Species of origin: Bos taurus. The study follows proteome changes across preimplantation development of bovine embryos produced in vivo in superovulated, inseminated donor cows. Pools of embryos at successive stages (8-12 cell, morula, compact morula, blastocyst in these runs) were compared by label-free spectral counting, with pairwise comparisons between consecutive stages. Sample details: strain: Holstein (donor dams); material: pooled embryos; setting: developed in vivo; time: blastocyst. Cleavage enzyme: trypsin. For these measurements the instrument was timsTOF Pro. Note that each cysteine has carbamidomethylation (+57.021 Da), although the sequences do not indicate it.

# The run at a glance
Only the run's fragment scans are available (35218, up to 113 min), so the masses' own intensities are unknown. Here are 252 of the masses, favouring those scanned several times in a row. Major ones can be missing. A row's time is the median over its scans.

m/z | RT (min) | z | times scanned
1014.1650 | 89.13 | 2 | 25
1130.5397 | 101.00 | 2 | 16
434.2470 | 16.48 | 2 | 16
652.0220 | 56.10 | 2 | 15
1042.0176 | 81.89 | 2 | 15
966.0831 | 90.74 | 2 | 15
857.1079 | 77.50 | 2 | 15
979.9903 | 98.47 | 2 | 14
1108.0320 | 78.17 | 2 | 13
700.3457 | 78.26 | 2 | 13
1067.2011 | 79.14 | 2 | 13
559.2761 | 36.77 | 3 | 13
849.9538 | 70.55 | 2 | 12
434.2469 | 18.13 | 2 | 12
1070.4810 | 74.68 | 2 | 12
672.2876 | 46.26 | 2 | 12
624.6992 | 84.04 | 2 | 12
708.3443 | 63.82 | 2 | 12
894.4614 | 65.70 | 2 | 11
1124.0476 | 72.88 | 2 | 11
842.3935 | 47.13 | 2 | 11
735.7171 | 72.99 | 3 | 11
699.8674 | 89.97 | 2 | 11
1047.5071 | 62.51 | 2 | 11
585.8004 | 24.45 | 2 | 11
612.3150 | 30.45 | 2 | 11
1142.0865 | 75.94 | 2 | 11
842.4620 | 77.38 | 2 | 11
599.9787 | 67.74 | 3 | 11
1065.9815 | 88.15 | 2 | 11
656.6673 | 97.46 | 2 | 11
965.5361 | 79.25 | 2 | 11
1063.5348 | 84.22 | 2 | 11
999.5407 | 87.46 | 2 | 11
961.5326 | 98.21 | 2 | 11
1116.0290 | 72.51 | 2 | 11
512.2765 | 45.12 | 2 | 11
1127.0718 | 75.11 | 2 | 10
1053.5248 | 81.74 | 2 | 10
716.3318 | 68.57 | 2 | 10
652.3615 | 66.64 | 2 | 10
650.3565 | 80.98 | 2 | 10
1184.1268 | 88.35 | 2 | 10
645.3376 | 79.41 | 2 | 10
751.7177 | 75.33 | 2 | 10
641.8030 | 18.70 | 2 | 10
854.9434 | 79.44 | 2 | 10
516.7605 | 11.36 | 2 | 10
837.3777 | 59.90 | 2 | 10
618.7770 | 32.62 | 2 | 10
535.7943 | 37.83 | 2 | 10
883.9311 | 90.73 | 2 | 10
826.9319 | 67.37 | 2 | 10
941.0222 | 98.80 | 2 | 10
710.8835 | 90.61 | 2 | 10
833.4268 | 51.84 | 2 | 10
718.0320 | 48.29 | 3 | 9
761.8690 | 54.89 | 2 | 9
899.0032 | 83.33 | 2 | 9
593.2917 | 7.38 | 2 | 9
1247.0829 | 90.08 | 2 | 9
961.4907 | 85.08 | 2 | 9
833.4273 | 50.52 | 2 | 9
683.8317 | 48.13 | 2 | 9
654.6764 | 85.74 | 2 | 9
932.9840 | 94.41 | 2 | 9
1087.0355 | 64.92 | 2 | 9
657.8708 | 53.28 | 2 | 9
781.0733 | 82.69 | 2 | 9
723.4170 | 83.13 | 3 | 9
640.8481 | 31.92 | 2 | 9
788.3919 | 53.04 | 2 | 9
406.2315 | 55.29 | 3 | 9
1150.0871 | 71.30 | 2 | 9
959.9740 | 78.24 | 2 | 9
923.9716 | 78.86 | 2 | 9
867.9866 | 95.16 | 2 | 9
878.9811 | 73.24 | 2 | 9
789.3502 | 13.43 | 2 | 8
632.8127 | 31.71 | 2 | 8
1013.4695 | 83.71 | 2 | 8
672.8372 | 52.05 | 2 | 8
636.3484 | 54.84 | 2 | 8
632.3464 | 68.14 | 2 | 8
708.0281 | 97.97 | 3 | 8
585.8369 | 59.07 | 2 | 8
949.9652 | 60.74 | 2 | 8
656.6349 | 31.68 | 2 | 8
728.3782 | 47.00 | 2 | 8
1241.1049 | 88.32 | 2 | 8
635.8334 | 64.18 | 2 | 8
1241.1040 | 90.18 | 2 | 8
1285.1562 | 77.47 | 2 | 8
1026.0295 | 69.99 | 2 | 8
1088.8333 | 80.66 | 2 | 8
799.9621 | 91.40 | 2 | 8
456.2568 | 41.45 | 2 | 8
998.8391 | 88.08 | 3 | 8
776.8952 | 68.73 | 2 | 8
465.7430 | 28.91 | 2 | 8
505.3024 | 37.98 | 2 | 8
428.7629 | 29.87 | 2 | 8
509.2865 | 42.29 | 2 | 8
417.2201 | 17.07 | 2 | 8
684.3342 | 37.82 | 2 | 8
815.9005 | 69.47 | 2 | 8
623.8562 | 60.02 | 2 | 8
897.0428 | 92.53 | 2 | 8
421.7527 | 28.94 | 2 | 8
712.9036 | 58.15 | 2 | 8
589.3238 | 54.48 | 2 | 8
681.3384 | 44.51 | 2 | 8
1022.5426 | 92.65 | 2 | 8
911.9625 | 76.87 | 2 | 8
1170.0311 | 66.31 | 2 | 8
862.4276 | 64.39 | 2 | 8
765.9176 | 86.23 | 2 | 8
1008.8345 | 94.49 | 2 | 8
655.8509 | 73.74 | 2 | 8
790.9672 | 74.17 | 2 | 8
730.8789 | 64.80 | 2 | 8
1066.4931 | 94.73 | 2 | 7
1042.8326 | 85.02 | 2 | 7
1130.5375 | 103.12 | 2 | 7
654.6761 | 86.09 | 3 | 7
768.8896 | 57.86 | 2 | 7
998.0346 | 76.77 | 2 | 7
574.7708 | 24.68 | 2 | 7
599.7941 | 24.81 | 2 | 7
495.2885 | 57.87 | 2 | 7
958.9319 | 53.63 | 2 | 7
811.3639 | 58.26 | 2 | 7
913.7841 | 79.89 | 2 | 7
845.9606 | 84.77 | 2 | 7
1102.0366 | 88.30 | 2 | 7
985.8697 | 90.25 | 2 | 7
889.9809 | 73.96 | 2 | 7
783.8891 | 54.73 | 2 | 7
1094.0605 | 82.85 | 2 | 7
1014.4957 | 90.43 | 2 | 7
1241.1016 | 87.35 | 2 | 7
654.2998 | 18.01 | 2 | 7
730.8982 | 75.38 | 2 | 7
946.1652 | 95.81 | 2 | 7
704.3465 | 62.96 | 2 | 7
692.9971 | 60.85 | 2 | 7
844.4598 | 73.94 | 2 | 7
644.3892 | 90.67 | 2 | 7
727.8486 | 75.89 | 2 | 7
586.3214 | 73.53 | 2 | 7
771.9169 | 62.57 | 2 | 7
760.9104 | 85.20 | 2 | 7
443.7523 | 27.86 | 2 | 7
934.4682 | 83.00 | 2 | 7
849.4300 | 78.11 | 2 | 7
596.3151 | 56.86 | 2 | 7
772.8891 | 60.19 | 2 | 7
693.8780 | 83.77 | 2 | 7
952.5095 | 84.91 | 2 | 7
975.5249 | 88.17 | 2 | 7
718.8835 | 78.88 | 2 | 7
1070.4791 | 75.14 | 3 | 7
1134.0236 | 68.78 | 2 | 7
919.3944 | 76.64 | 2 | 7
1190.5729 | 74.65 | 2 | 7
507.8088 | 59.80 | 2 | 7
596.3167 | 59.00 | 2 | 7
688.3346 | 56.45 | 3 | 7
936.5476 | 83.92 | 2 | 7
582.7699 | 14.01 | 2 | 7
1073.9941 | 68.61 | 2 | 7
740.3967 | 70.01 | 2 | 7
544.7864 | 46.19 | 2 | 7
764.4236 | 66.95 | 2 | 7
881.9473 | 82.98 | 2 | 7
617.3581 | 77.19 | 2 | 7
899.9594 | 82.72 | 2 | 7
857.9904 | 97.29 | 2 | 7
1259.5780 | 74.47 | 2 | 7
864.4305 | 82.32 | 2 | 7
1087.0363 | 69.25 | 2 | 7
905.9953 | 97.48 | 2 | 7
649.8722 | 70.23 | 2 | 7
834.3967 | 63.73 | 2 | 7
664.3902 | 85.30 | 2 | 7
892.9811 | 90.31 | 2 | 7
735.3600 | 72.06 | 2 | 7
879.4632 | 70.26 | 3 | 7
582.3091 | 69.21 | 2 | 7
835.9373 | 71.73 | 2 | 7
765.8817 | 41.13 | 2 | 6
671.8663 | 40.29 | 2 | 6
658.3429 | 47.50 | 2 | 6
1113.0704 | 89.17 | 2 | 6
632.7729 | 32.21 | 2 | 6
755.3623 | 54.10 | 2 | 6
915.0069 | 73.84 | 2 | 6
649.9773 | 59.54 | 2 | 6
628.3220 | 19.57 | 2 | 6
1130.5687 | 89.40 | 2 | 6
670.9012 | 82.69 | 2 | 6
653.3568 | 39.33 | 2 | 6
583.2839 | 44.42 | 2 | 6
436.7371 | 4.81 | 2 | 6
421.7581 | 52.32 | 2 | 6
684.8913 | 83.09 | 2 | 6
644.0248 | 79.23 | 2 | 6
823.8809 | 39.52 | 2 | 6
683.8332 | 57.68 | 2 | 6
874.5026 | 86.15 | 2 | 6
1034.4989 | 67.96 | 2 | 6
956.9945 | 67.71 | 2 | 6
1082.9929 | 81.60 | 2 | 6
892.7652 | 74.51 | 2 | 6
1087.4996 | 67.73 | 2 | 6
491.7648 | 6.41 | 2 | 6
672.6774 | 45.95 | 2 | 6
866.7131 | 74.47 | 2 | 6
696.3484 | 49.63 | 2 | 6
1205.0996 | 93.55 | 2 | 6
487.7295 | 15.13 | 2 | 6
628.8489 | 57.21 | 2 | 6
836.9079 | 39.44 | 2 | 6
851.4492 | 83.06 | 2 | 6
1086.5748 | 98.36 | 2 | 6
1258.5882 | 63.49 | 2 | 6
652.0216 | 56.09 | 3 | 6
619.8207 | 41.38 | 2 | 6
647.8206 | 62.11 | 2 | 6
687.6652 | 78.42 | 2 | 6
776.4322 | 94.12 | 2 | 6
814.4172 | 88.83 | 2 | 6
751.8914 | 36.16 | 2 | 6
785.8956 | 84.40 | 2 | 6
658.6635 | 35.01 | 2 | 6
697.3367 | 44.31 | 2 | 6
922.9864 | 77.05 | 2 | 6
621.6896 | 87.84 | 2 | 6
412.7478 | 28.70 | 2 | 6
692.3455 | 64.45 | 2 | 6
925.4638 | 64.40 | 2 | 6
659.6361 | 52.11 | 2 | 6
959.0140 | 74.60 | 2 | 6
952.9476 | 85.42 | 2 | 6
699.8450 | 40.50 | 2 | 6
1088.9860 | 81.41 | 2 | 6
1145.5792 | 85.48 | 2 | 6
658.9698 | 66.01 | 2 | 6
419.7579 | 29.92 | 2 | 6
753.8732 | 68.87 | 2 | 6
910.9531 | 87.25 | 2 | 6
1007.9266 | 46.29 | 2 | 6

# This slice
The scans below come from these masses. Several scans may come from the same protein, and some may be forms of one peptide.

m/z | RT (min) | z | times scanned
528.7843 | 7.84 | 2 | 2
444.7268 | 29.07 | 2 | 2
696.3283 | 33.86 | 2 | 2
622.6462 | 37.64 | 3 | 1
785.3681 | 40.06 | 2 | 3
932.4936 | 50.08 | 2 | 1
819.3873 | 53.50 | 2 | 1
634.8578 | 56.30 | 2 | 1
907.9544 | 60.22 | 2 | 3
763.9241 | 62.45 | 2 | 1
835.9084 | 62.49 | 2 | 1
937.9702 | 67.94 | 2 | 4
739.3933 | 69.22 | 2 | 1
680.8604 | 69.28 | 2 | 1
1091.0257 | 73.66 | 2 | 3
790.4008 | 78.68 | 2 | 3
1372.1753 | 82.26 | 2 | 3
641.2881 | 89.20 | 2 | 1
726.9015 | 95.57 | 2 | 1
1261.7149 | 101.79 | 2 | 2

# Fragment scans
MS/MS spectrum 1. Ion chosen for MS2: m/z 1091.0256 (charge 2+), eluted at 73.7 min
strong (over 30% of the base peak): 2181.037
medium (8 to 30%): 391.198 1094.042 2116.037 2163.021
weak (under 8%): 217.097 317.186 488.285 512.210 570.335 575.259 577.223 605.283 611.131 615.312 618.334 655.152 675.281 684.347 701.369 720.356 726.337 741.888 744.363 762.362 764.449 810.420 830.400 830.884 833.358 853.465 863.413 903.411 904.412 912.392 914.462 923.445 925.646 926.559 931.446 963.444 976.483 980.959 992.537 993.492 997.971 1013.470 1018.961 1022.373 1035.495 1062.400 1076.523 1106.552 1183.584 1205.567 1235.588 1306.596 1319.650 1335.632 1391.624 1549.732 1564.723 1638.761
Ion assignments:
2181.037,precursor
391.198,y3
976.483,y8
762.362,y6
863.413,y7
1076.523,b9
1205.567,b10
904.412,y15^2
615.312,y5-18
1564.723,y13
1335.632,y11
744.363,y6-18
488.285,b4
Candidates: {"LFLNETQTEEITEEIPM[+15.9949]K": "99%"}
Protein: Isoleucine--tRNA ligase, cytoplasmic (IARS1, A0AAA9TK25)

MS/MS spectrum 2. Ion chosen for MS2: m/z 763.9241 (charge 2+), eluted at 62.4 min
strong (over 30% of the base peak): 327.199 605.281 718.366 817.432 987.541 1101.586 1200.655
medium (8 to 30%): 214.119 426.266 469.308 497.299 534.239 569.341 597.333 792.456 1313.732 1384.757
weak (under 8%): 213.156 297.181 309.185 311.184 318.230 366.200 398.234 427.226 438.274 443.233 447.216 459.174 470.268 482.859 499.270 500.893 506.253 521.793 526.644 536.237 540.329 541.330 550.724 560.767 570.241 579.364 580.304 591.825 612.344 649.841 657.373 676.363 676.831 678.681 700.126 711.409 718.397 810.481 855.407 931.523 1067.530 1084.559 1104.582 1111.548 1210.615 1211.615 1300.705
Ion assignments:
1101.586,y11
327.199,b3
817.432,y8
718.366,y7
987.541,y10
1200.655,y12
605.281,y6
1313.732,y13
597.333,b6
214.119,b2
534.239,y5
792.456,b8-17
426.266,b4
580.304,b6-17
591.825,y12-18^2
447.216,y4
213.156,internal VI
657.373,y13^2
309.185,b3-18
1084.559,y11-17
Candidates: {"NVIVNGLVLASDGQK": "99%"}
Protein: Isoleucine--tRNA ligase, cytoplasmic (IARS1, A0AAA9TK25)

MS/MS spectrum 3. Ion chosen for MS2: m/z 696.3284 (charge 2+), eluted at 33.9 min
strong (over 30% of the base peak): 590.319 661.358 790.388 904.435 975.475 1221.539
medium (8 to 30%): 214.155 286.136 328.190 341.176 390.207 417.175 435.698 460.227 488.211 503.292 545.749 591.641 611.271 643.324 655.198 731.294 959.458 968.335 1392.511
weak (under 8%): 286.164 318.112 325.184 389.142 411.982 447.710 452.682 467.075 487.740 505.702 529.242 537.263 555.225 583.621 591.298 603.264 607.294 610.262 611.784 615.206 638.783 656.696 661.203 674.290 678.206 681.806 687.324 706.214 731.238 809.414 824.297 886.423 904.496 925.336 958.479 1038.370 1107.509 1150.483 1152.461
Ion assignments:
904.435,y9
590.319,y6
661.358,y7
975.475,y10
1221.539,y12
790.388,y8
488.211,b5
390.207,y4
503.292,y5
731.294,b7
286.136,b3
417.175,b4
611.271,y12^2
886.423,y9-18
687.324,precursor-18^2
Candidates: {"AVDMANEASLSGAR": "99%"}
Protein: sn-1-specific diacylglycerol lipase ABHD11 (ABHD11, Q3SZ73)

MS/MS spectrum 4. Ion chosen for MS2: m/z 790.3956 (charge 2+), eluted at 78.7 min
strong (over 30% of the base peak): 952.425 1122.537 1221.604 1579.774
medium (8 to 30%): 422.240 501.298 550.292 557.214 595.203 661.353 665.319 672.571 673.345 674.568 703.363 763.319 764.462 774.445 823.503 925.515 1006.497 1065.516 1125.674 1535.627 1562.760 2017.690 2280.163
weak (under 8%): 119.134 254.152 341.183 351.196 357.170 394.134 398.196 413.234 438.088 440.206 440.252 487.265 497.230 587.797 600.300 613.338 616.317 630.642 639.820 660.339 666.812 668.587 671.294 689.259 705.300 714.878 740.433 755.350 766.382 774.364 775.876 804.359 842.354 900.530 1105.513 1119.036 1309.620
Ion assignments:
1122.537,y10
952.425,y8
1221.604,y11
665.319,y5
550.292,y4
1065.516,y9
341.183,b4-18
254.152,b3-18
440.252,b5-18
766.382,y6
1105.513,y10-17
Candidates: {"GTISVGIDATDLFDR": "99%"}
Protein: DnaJ homolog subfamily C member 11 (DNAJC11, Q2NL21)

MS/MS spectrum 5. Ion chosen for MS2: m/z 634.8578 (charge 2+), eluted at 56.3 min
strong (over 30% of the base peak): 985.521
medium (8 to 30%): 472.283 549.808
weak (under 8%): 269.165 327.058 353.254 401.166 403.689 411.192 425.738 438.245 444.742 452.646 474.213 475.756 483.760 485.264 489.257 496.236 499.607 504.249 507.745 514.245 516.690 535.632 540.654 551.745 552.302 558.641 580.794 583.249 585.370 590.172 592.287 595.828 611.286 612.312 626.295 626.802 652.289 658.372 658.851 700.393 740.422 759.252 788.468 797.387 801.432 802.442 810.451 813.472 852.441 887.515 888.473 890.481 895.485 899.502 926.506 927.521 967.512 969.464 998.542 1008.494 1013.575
Ion assignments:
985.521,y9
472.283,y4
549.808,y10^2
888.473,y8
585.370,y5
700.393,y6
967.512,y9-18
444.742,y8^2
401.166,internal PSTD
801.432,y7
514.245,internal PSTDI
Candidates: {"AVIPSTDIPISR": "99%"}
Protein: Proline rich 11 (PRR11, A0AAA9TJK8)

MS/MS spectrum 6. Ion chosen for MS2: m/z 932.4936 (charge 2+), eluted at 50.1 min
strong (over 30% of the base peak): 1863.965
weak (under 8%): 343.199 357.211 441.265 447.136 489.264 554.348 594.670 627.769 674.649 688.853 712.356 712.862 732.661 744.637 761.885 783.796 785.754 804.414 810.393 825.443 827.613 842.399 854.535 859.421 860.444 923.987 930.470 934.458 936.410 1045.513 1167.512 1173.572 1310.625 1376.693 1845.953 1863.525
Ion assignments:
1863.965,precursor
441.265,b4
923.987,precursor-17^2
761.885,y13^2
489.264,y4
554.348,b5
712.862,y12^2 iso1
712.356,y12^2
1310.625,y11
930.470,y8
859.421,b15^2
357.211,y3-18
1173.572,y10
1045.513,y9
Candidates: {"EIVVIHQDQEALNEVK": "90%"}
Protein: Isoleucine--tRNA ligase, cytoplasmic (IARS1, A0AAA9TK25)

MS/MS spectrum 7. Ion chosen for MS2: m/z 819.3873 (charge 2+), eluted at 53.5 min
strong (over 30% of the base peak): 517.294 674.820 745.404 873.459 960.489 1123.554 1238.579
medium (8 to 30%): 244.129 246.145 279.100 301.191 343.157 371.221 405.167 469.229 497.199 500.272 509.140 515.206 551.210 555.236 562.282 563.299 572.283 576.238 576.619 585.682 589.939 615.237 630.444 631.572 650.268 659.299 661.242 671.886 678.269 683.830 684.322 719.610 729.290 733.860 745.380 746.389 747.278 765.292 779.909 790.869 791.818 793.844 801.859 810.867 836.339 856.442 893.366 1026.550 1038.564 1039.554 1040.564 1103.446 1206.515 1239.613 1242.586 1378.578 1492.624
Ion assignments:
960.489,y8
1238.579,y10
674.820,y11-18^2
1123.554,y9
745.404,y6
517.294,y4
873.459,y7
678.269,b6
515.206,b5
497.199,b5-18
650.268,a6
765.292,b7
500.272,y4-17
661.242,b6-17
343.157,internal DVQ
856.442,y7-17
1378.578,b12
790.869,y13^2
244.129,a3
1103.446,b10-18
810.867,precursor-17^2
562.282,y9^2
Candidates: {"GDVQDYSQDLQEIK": "90%"}
Protein: Mitochondrial proton/calcium exchanger protein (LETM1, Q0VCA3)

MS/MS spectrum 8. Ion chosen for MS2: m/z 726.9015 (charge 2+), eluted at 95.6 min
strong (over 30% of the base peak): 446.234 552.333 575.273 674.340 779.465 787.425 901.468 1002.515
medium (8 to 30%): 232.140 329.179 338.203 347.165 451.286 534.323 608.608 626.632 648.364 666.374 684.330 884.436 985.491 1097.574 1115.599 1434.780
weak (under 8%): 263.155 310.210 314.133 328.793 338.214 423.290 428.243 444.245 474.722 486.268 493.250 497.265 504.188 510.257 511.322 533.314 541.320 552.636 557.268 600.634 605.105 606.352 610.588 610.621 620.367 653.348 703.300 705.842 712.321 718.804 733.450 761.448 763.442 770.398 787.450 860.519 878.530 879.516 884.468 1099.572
Ion assignments:
674.340,y6
1002.515,y9
575.273,y5
901.468,y8
787.425,y7
779.465,b7
552.333,b5
446.234,y4
451.286,b4
1115.599,y10
648.364,b6-18
534.323,b5-18
1097.574,y10-18
347.165,y3
985.491,y9-17
666.374,b6
329.179,internal LTN
338.203,b3
884.436,y8-17
232.140,y2
310.210,a3
423.290,a4
557.268,y5-18
860.519,b8-18
770.398,y7-17
878.530,b8
761.448,b7-18
493.250,y9-17^2
Candidates: {"[-17.0265]-QLLLTNLVEVDGR": "99%"}
Protein: sn-1-specific diacylglycerol lipase ABHD11 (ABHD11, Q3SZ73)

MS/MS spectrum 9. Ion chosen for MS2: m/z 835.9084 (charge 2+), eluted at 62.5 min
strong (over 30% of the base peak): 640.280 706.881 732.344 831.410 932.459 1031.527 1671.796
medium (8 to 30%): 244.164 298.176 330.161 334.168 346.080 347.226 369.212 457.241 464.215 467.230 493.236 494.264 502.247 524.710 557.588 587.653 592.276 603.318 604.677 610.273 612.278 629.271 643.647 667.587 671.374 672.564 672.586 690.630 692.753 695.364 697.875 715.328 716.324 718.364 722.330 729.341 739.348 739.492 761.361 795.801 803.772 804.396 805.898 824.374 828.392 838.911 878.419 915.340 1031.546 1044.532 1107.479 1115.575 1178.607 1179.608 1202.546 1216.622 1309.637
Ion assignments:
932.459,y9
640.280,b5
732.344,y7
831.410,y8
1031.546,y10
739.348,b6
1309.637,y12
1179.608,y11 iso1
1178.607,y11
298.176,b3-64
715.328,y7-17
Candidates: {"TLM[+15.9949]MFVTVSGNPTEK": "80%", "TLMM[+15.9949]FVTVSGNPTEK": "10%"}
Positional isomers that this scan does not fully resolve.
Protein: LRP chaperone MESD (MESD, Q3T0U1)

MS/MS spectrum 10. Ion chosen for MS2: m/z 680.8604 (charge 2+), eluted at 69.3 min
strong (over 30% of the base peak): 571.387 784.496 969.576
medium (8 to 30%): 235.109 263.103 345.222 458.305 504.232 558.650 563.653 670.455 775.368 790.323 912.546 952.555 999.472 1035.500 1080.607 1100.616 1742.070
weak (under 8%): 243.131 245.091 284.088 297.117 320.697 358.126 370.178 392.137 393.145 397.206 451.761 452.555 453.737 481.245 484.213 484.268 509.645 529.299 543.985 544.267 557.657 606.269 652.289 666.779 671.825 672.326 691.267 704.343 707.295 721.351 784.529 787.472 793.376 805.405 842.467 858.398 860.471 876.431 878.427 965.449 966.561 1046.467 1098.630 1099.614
Ion assignments:
969.576,y9
571.387,y5
784.496,y7
670.455,y6
235.109,a2
345.222,y3
458.305,y4
912.546,y8
790.323,b7
263.103,b2
1080.607,y10-18
952.555,y9-17
999.472,b9-17
1098.630,y10
691.267,b6
245.091,b2-18
392.137,b3
Candidates: {"DFEGQNVLILGR": "99%"}
Protein: FAD-dependent oxidoreductase domain-containing protein 2 (FOXRED2, E1BD49)

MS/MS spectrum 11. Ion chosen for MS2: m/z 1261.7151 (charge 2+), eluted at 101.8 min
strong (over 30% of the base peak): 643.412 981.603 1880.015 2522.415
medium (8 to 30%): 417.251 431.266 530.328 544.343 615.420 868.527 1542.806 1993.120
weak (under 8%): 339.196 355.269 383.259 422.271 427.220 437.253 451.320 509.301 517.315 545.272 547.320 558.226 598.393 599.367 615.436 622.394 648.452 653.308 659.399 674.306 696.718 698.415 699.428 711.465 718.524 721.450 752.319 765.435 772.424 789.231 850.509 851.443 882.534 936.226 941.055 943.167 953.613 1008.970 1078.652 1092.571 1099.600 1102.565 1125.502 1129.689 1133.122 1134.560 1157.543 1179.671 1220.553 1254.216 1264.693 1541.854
Ion assignments:
2522.415,precursor
1880.015,y17
981.603,b9
643.412,b6
868.527,b8
530.328,b5
1993.120,y18
615.420,a6
383.259,b4
765.435,y6
355.269,a4
953.613,a9
547.320,y4
1541.854,y14
1078.652,b10
1092.571,y9
850.509,b8-18
Candidates: {"GLLVFLPQLPPAALPTEFAWTIK": "90%"}
Protein: Tissue alpha-L-fucosidase (FUCA1, Q2KIM0)

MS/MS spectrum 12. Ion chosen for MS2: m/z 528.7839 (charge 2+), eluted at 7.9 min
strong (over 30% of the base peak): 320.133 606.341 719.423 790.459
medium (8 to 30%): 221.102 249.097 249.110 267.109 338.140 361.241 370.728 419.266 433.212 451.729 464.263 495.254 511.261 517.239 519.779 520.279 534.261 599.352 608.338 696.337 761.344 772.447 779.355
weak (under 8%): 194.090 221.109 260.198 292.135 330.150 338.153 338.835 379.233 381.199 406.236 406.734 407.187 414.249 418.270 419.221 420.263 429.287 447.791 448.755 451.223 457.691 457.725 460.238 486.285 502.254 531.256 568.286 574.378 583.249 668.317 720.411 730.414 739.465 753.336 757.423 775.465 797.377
Ion assignments:
790.459,y8
719.423,y7
606.341,y6
320.133,b3-18
520.279,precursor-17^2
249.097,b2-18
779.355,b8-18
433.212,b4-18
338.140,b3
464.263,y9^2
267.109,b2
519.779,precursor-18^2
534.261,b5-18
772.447,y8-18
696.337,b7
361.241,y3
418.270,y4
797.377,b8
260.198,y2
451.223,b4
Candidates: {"EHALTSGTIK": "99%"}
Protein: Elongin-C (ELOC, Q2KII4)

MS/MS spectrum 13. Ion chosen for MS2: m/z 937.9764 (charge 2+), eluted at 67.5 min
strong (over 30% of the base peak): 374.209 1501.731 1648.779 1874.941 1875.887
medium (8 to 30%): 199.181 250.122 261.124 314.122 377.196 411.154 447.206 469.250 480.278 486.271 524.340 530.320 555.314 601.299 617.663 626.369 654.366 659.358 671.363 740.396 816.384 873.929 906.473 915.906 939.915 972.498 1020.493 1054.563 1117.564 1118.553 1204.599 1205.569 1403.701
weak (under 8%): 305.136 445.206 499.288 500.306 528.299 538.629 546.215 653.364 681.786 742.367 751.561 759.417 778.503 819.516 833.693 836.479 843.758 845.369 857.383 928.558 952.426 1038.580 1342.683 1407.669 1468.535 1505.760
Ion assignments:
1874.941,precursor
1501.731,y14
374.209,b3
1648.779,y15
1204.599,y11
816.384,y15-17^2
530.320,y5
659.358,y6
671.363,b6
1020.493,y9
199.181,a2
1117.564,y10
740.396,b7-18
742.367,y14-18^2
445.206,internal LM[+15.9949]PS
653.364,b6-18
Candidates: {"ILM[+15.9949]PSLSPTMEEGNIVK": "90%"}
Protein: Pyruvate dehydrogenase protein X component (PDHX, P22439)

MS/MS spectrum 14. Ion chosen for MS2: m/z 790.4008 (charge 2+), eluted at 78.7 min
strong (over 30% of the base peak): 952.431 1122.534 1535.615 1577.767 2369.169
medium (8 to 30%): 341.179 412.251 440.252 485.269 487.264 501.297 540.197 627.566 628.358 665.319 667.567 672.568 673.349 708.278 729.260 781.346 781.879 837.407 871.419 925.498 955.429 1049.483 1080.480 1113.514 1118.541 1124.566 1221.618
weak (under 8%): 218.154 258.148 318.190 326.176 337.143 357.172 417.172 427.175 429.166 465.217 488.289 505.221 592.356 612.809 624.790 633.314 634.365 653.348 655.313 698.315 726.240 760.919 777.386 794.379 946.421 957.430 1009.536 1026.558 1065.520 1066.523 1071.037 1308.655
Same precursor as scan 4 and at about the same time. Shared peaks include that scan's y5, y8, y9, y10 and y11.
Ion assignments:
1122.534,y10
952.431,y8
1221.618,y11
837.407,y7
628.358,b7
440.252,b5-18
665.319,y5
781.879,precursor-17^2
341.179,b4-18
357.172,internal GIDA
1066.523,y9 iso1
1065.520,y9
1308.655,y12
Candidates: {"GTISVGIDATDLFDR": "99%"}
Protein: DnaJ homolog subfamily C member 11 (DNAJC11, Q2NL21)

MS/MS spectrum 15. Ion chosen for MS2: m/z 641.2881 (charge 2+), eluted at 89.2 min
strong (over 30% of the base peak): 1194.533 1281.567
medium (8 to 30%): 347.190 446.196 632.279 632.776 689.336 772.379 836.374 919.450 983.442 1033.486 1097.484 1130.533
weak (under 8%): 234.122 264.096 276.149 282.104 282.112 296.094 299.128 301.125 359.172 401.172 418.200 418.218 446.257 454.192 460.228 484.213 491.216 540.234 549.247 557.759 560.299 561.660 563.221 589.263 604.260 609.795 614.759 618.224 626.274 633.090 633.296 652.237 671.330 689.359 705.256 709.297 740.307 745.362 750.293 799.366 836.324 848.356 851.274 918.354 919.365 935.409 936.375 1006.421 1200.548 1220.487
Ion assignments:
1281.567,precursor
1194.533,y10
983.442,y8
836.374,y7
632.776,precursor-17^2
1097.484,y9
689.336,y6
772.379,y7-64
632.279,precursor-18^2
347.190,y3
446.196,b4
1033.486,y9-64
1130.533,y10-64
560.299,y5
589.263,y10-17^2
836.324,b7
282.104,b3-17
446.257,y4
919.365,b8-17 iso1
918.354,b8-17
671.330,y6-18
1006.421,b9
549.247,y9^2
Candidates: {"SPNFM[+15.9949]ENVAEK": "99%"}
Protein: Clusterin (CLU, P17697)

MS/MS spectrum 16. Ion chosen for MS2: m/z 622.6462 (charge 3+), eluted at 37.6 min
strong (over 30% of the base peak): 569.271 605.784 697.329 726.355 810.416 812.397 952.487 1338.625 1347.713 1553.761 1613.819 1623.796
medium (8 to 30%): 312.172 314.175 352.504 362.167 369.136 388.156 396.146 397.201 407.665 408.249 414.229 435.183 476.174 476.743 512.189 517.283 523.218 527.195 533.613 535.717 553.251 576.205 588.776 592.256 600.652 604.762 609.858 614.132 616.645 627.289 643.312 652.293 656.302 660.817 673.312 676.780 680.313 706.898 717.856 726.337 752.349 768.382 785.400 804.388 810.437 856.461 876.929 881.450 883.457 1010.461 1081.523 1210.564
Ion assignments:
697.329,y5
1623.796,y14
810.416,y6
1338.625,y11
812.397,y14^2
952.487,y8
605.784,y10^2
726.355,y12^2
569.271,y4
397.201,b4-18
660.817,y11-18^2
414.229,internal ATLQ
881.450,y7
876.929,y15^2
768.382,b7-17
1081.523,y9
1210.564,y10
476.743,y8^2
717.856,y12-17^2
312.172,y2
785.400,b7
680.313,y5-17
616.645,precursor-18^3
523.218,internal QQEH
Candidates: {"LEATLQEEAAIQQEHR": "99%"}
Protein: Mitochondrial proton/calcium exchanger protein (LETM1, Q0VCA3)

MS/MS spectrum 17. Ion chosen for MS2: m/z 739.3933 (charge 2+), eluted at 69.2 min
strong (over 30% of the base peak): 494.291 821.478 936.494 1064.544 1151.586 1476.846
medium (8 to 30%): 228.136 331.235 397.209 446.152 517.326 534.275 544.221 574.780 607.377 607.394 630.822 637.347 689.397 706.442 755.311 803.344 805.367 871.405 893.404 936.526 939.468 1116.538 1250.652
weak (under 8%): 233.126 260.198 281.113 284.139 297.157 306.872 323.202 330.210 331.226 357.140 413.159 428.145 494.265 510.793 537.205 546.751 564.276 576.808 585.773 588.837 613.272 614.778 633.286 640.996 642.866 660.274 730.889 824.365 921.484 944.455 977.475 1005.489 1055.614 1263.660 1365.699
Ion assignments:
1151.586,y10
936.494,y8
1064.544,y9
494.291,y4
821.478,y7
706.442,y6
871.405,b8
607.377,y5
228.136,b2
1250.652,y11
755.311,b7-17
397.209,b4-17
331.235,y3
730.889,precursor-17^2
260.198,y2
Candidates: {"LNVSQDDVLYALK": "99%"}
Protein: Origin recognition complex subunit 1 (ORC1, Q58DC8)

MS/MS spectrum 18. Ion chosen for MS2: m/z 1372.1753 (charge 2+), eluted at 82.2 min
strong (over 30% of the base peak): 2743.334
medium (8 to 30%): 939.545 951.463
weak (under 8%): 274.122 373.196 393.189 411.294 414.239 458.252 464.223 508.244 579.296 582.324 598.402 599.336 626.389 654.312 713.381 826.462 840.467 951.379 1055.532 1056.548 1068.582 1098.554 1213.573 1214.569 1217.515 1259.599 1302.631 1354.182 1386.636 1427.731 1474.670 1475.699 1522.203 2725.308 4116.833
Ion assignments:
2743.334,precursor
951.463,y8
939.545,b9
393.189,y3
464.223,y4
1386.636,y12
840.467,b8
1214.569,y22-18^2
1068.582,b10
1427.731,b14-17
Candidates: {"LIAVDISQVETTSSSNFPNYIAAM[+15.9949]R": "90%"}
Protein: sn-1-specific diacylglycerol lipase ABHD11 (ABHD11, Q3SZ73)

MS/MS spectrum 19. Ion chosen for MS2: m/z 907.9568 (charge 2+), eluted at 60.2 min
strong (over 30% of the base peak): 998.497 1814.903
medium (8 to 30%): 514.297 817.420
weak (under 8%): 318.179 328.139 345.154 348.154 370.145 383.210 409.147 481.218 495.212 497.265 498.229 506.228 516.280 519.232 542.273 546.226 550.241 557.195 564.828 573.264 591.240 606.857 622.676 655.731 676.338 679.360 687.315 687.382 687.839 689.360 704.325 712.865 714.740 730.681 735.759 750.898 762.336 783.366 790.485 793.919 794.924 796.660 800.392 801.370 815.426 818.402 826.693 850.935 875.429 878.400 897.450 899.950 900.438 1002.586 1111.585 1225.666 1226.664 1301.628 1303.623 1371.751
Ion assignments:
1814.903,precursor
998.497,y8
817.420,b8
514.297,y4
1111.585,y9
687.315,b7-17
1301.628,b12
704.325,b7
591.240,b6
1371.751,y11
497.265,y4-17
676.338,a7
897.450,b9-17
850.935,y14^2
793.919,y13^2
800.392,b8-17
Candidates: {"GGNSQFLLPSHYPEIR": "90%"}
Protein: sn-1-specific diacylglycerol lipase ABHD11 (ABHD11, Q3SZ73)

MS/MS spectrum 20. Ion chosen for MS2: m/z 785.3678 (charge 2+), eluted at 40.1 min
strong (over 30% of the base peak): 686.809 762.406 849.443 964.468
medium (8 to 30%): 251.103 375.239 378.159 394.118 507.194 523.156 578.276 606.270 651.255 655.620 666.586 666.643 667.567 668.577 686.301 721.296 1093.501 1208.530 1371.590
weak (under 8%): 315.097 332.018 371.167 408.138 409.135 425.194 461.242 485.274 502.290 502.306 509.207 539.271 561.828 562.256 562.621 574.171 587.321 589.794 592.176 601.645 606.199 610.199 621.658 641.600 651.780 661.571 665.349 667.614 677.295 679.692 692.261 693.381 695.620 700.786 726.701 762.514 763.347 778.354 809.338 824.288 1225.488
Ion assignments:
762.406,y6
849.443,y7
964.468,y8
721.296,b6
1208.530,y10
1093.501,y9
606.270,b5
578.276,a5
1371.590,y11
686.301,y11^2
378.159,internal VYD
665.349,y5
485.274,y4-17
502.290,y4
408.138,internal YDE
677.295,y11-18^2
Candidates: {"VVYDEDSPYQNIK": "99%"}
Protein: Spermine synthase (SMS, Q3SZA5)

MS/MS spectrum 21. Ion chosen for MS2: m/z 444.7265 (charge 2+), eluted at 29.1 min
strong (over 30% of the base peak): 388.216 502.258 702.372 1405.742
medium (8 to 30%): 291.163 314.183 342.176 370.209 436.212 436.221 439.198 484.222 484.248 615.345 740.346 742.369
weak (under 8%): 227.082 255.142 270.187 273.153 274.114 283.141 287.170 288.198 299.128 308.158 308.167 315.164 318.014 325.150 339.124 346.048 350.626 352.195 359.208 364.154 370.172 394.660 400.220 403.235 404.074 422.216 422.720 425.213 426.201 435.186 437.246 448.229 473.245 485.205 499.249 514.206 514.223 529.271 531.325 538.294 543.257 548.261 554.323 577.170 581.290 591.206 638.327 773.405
Ion assignments:
702.372,y7
388.216,y4
502.258,y5
615.345,y6
291.163,y3
484.248,y5-18
370.209,y4-18
436.212,precursor-17^2
315.164,internal SLN
359.208,a3
274.114,b2
273.153,y3-18
Candidates: {"WSLNPSGK": "99%"}
Protein: Tissue alpha-L-fucosidase (FUCA1, Q2KIM0)

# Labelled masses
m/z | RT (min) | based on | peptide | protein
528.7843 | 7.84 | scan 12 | EHALTSGTIK | ELOC
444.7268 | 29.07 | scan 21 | WSLNPSGK | FUCA1
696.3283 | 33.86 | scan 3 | AVDMANEASLSGAR | ABHD11
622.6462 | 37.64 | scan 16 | LEATLQEEAAIQQEHR | LETM1
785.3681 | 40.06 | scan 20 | VVYDEDSPYQNIK | SMS
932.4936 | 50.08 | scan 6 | EIVVIHQDQEALNEVK | IARS1
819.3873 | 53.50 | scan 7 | GDVQDYSQDLQEIK | LETM1
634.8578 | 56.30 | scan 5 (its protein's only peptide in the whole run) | AVIPSTDIPISR | PRR11 (rests on one peptide)
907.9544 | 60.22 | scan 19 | GGNSQFLLPSHYPEIR | ABHD11
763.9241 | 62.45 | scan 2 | NVIVNGLVLASDGQK | IARS1
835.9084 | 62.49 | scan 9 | TLM[+15.9949]MFVTVSGNPTEK (site uncertain) | MESD
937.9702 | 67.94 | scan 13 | ILM[+15.9949]PSLSPTMEEGNIVK | PDHX
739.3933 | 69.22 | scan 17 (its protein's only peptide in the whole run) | LNVSQDDVLYALK | ORC1 (rests on one peptide)
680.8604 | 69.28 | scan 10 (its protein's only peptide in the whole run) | DFEGQNVLILGR | FOXRED2 (rests on one peptide)
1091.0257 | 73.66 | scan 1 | LFLNETQTEEITEEIPM[+15.9949]K | IARS1
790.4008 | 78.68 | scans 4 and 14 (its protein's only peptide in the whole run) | GTISVGIDATDLFDR | DNAJC11 (rests on one peptide)
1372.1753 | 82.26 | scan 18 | LIAVDISQVETTSSSNFPNYIAAM[+15.9949]R | ABHD11
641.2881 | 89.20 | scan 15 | SPNFM[+15.9949]ENVAEK | CLU
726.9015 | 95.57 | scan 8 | [-17.0265]-QLLLTNLVEVDGR | ABHD11
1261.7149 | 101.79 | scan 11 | GLLVFLPQLPPAALPTEFAWTIK | FUCA1

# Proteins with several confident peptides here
- Scans 1, 2 and 6: 3 peptides of Isoleucine--tRNA ligase, cytoplasmic (IARS1, A0AAA9TK25). These scans cover residues 602-616, 865-880 and 1243-1260 of its 1278 residues.
- Scans 3, 8, 18 and 19: 4 peptides of sn-1-specific diacylglycerol lipase ABHD11 (ABHD11, Q3SZ73). These scans cover residues 149-187, 205-217 and 253-268 of its 303 residues.
- Scans 7 and 16: 2 peptides of Mitochondrial proton/calcium exchanger protein (LETM1, Q0VCA3). These scans cover residues 452-467 and 566-579 of its 732 residues.
- Scans 11 and 21: 2 peptides of Tissue alpha-L-fucosidase (FUCA1, Q2KIM0). These scans cover residues 433-463 of its 468 residues.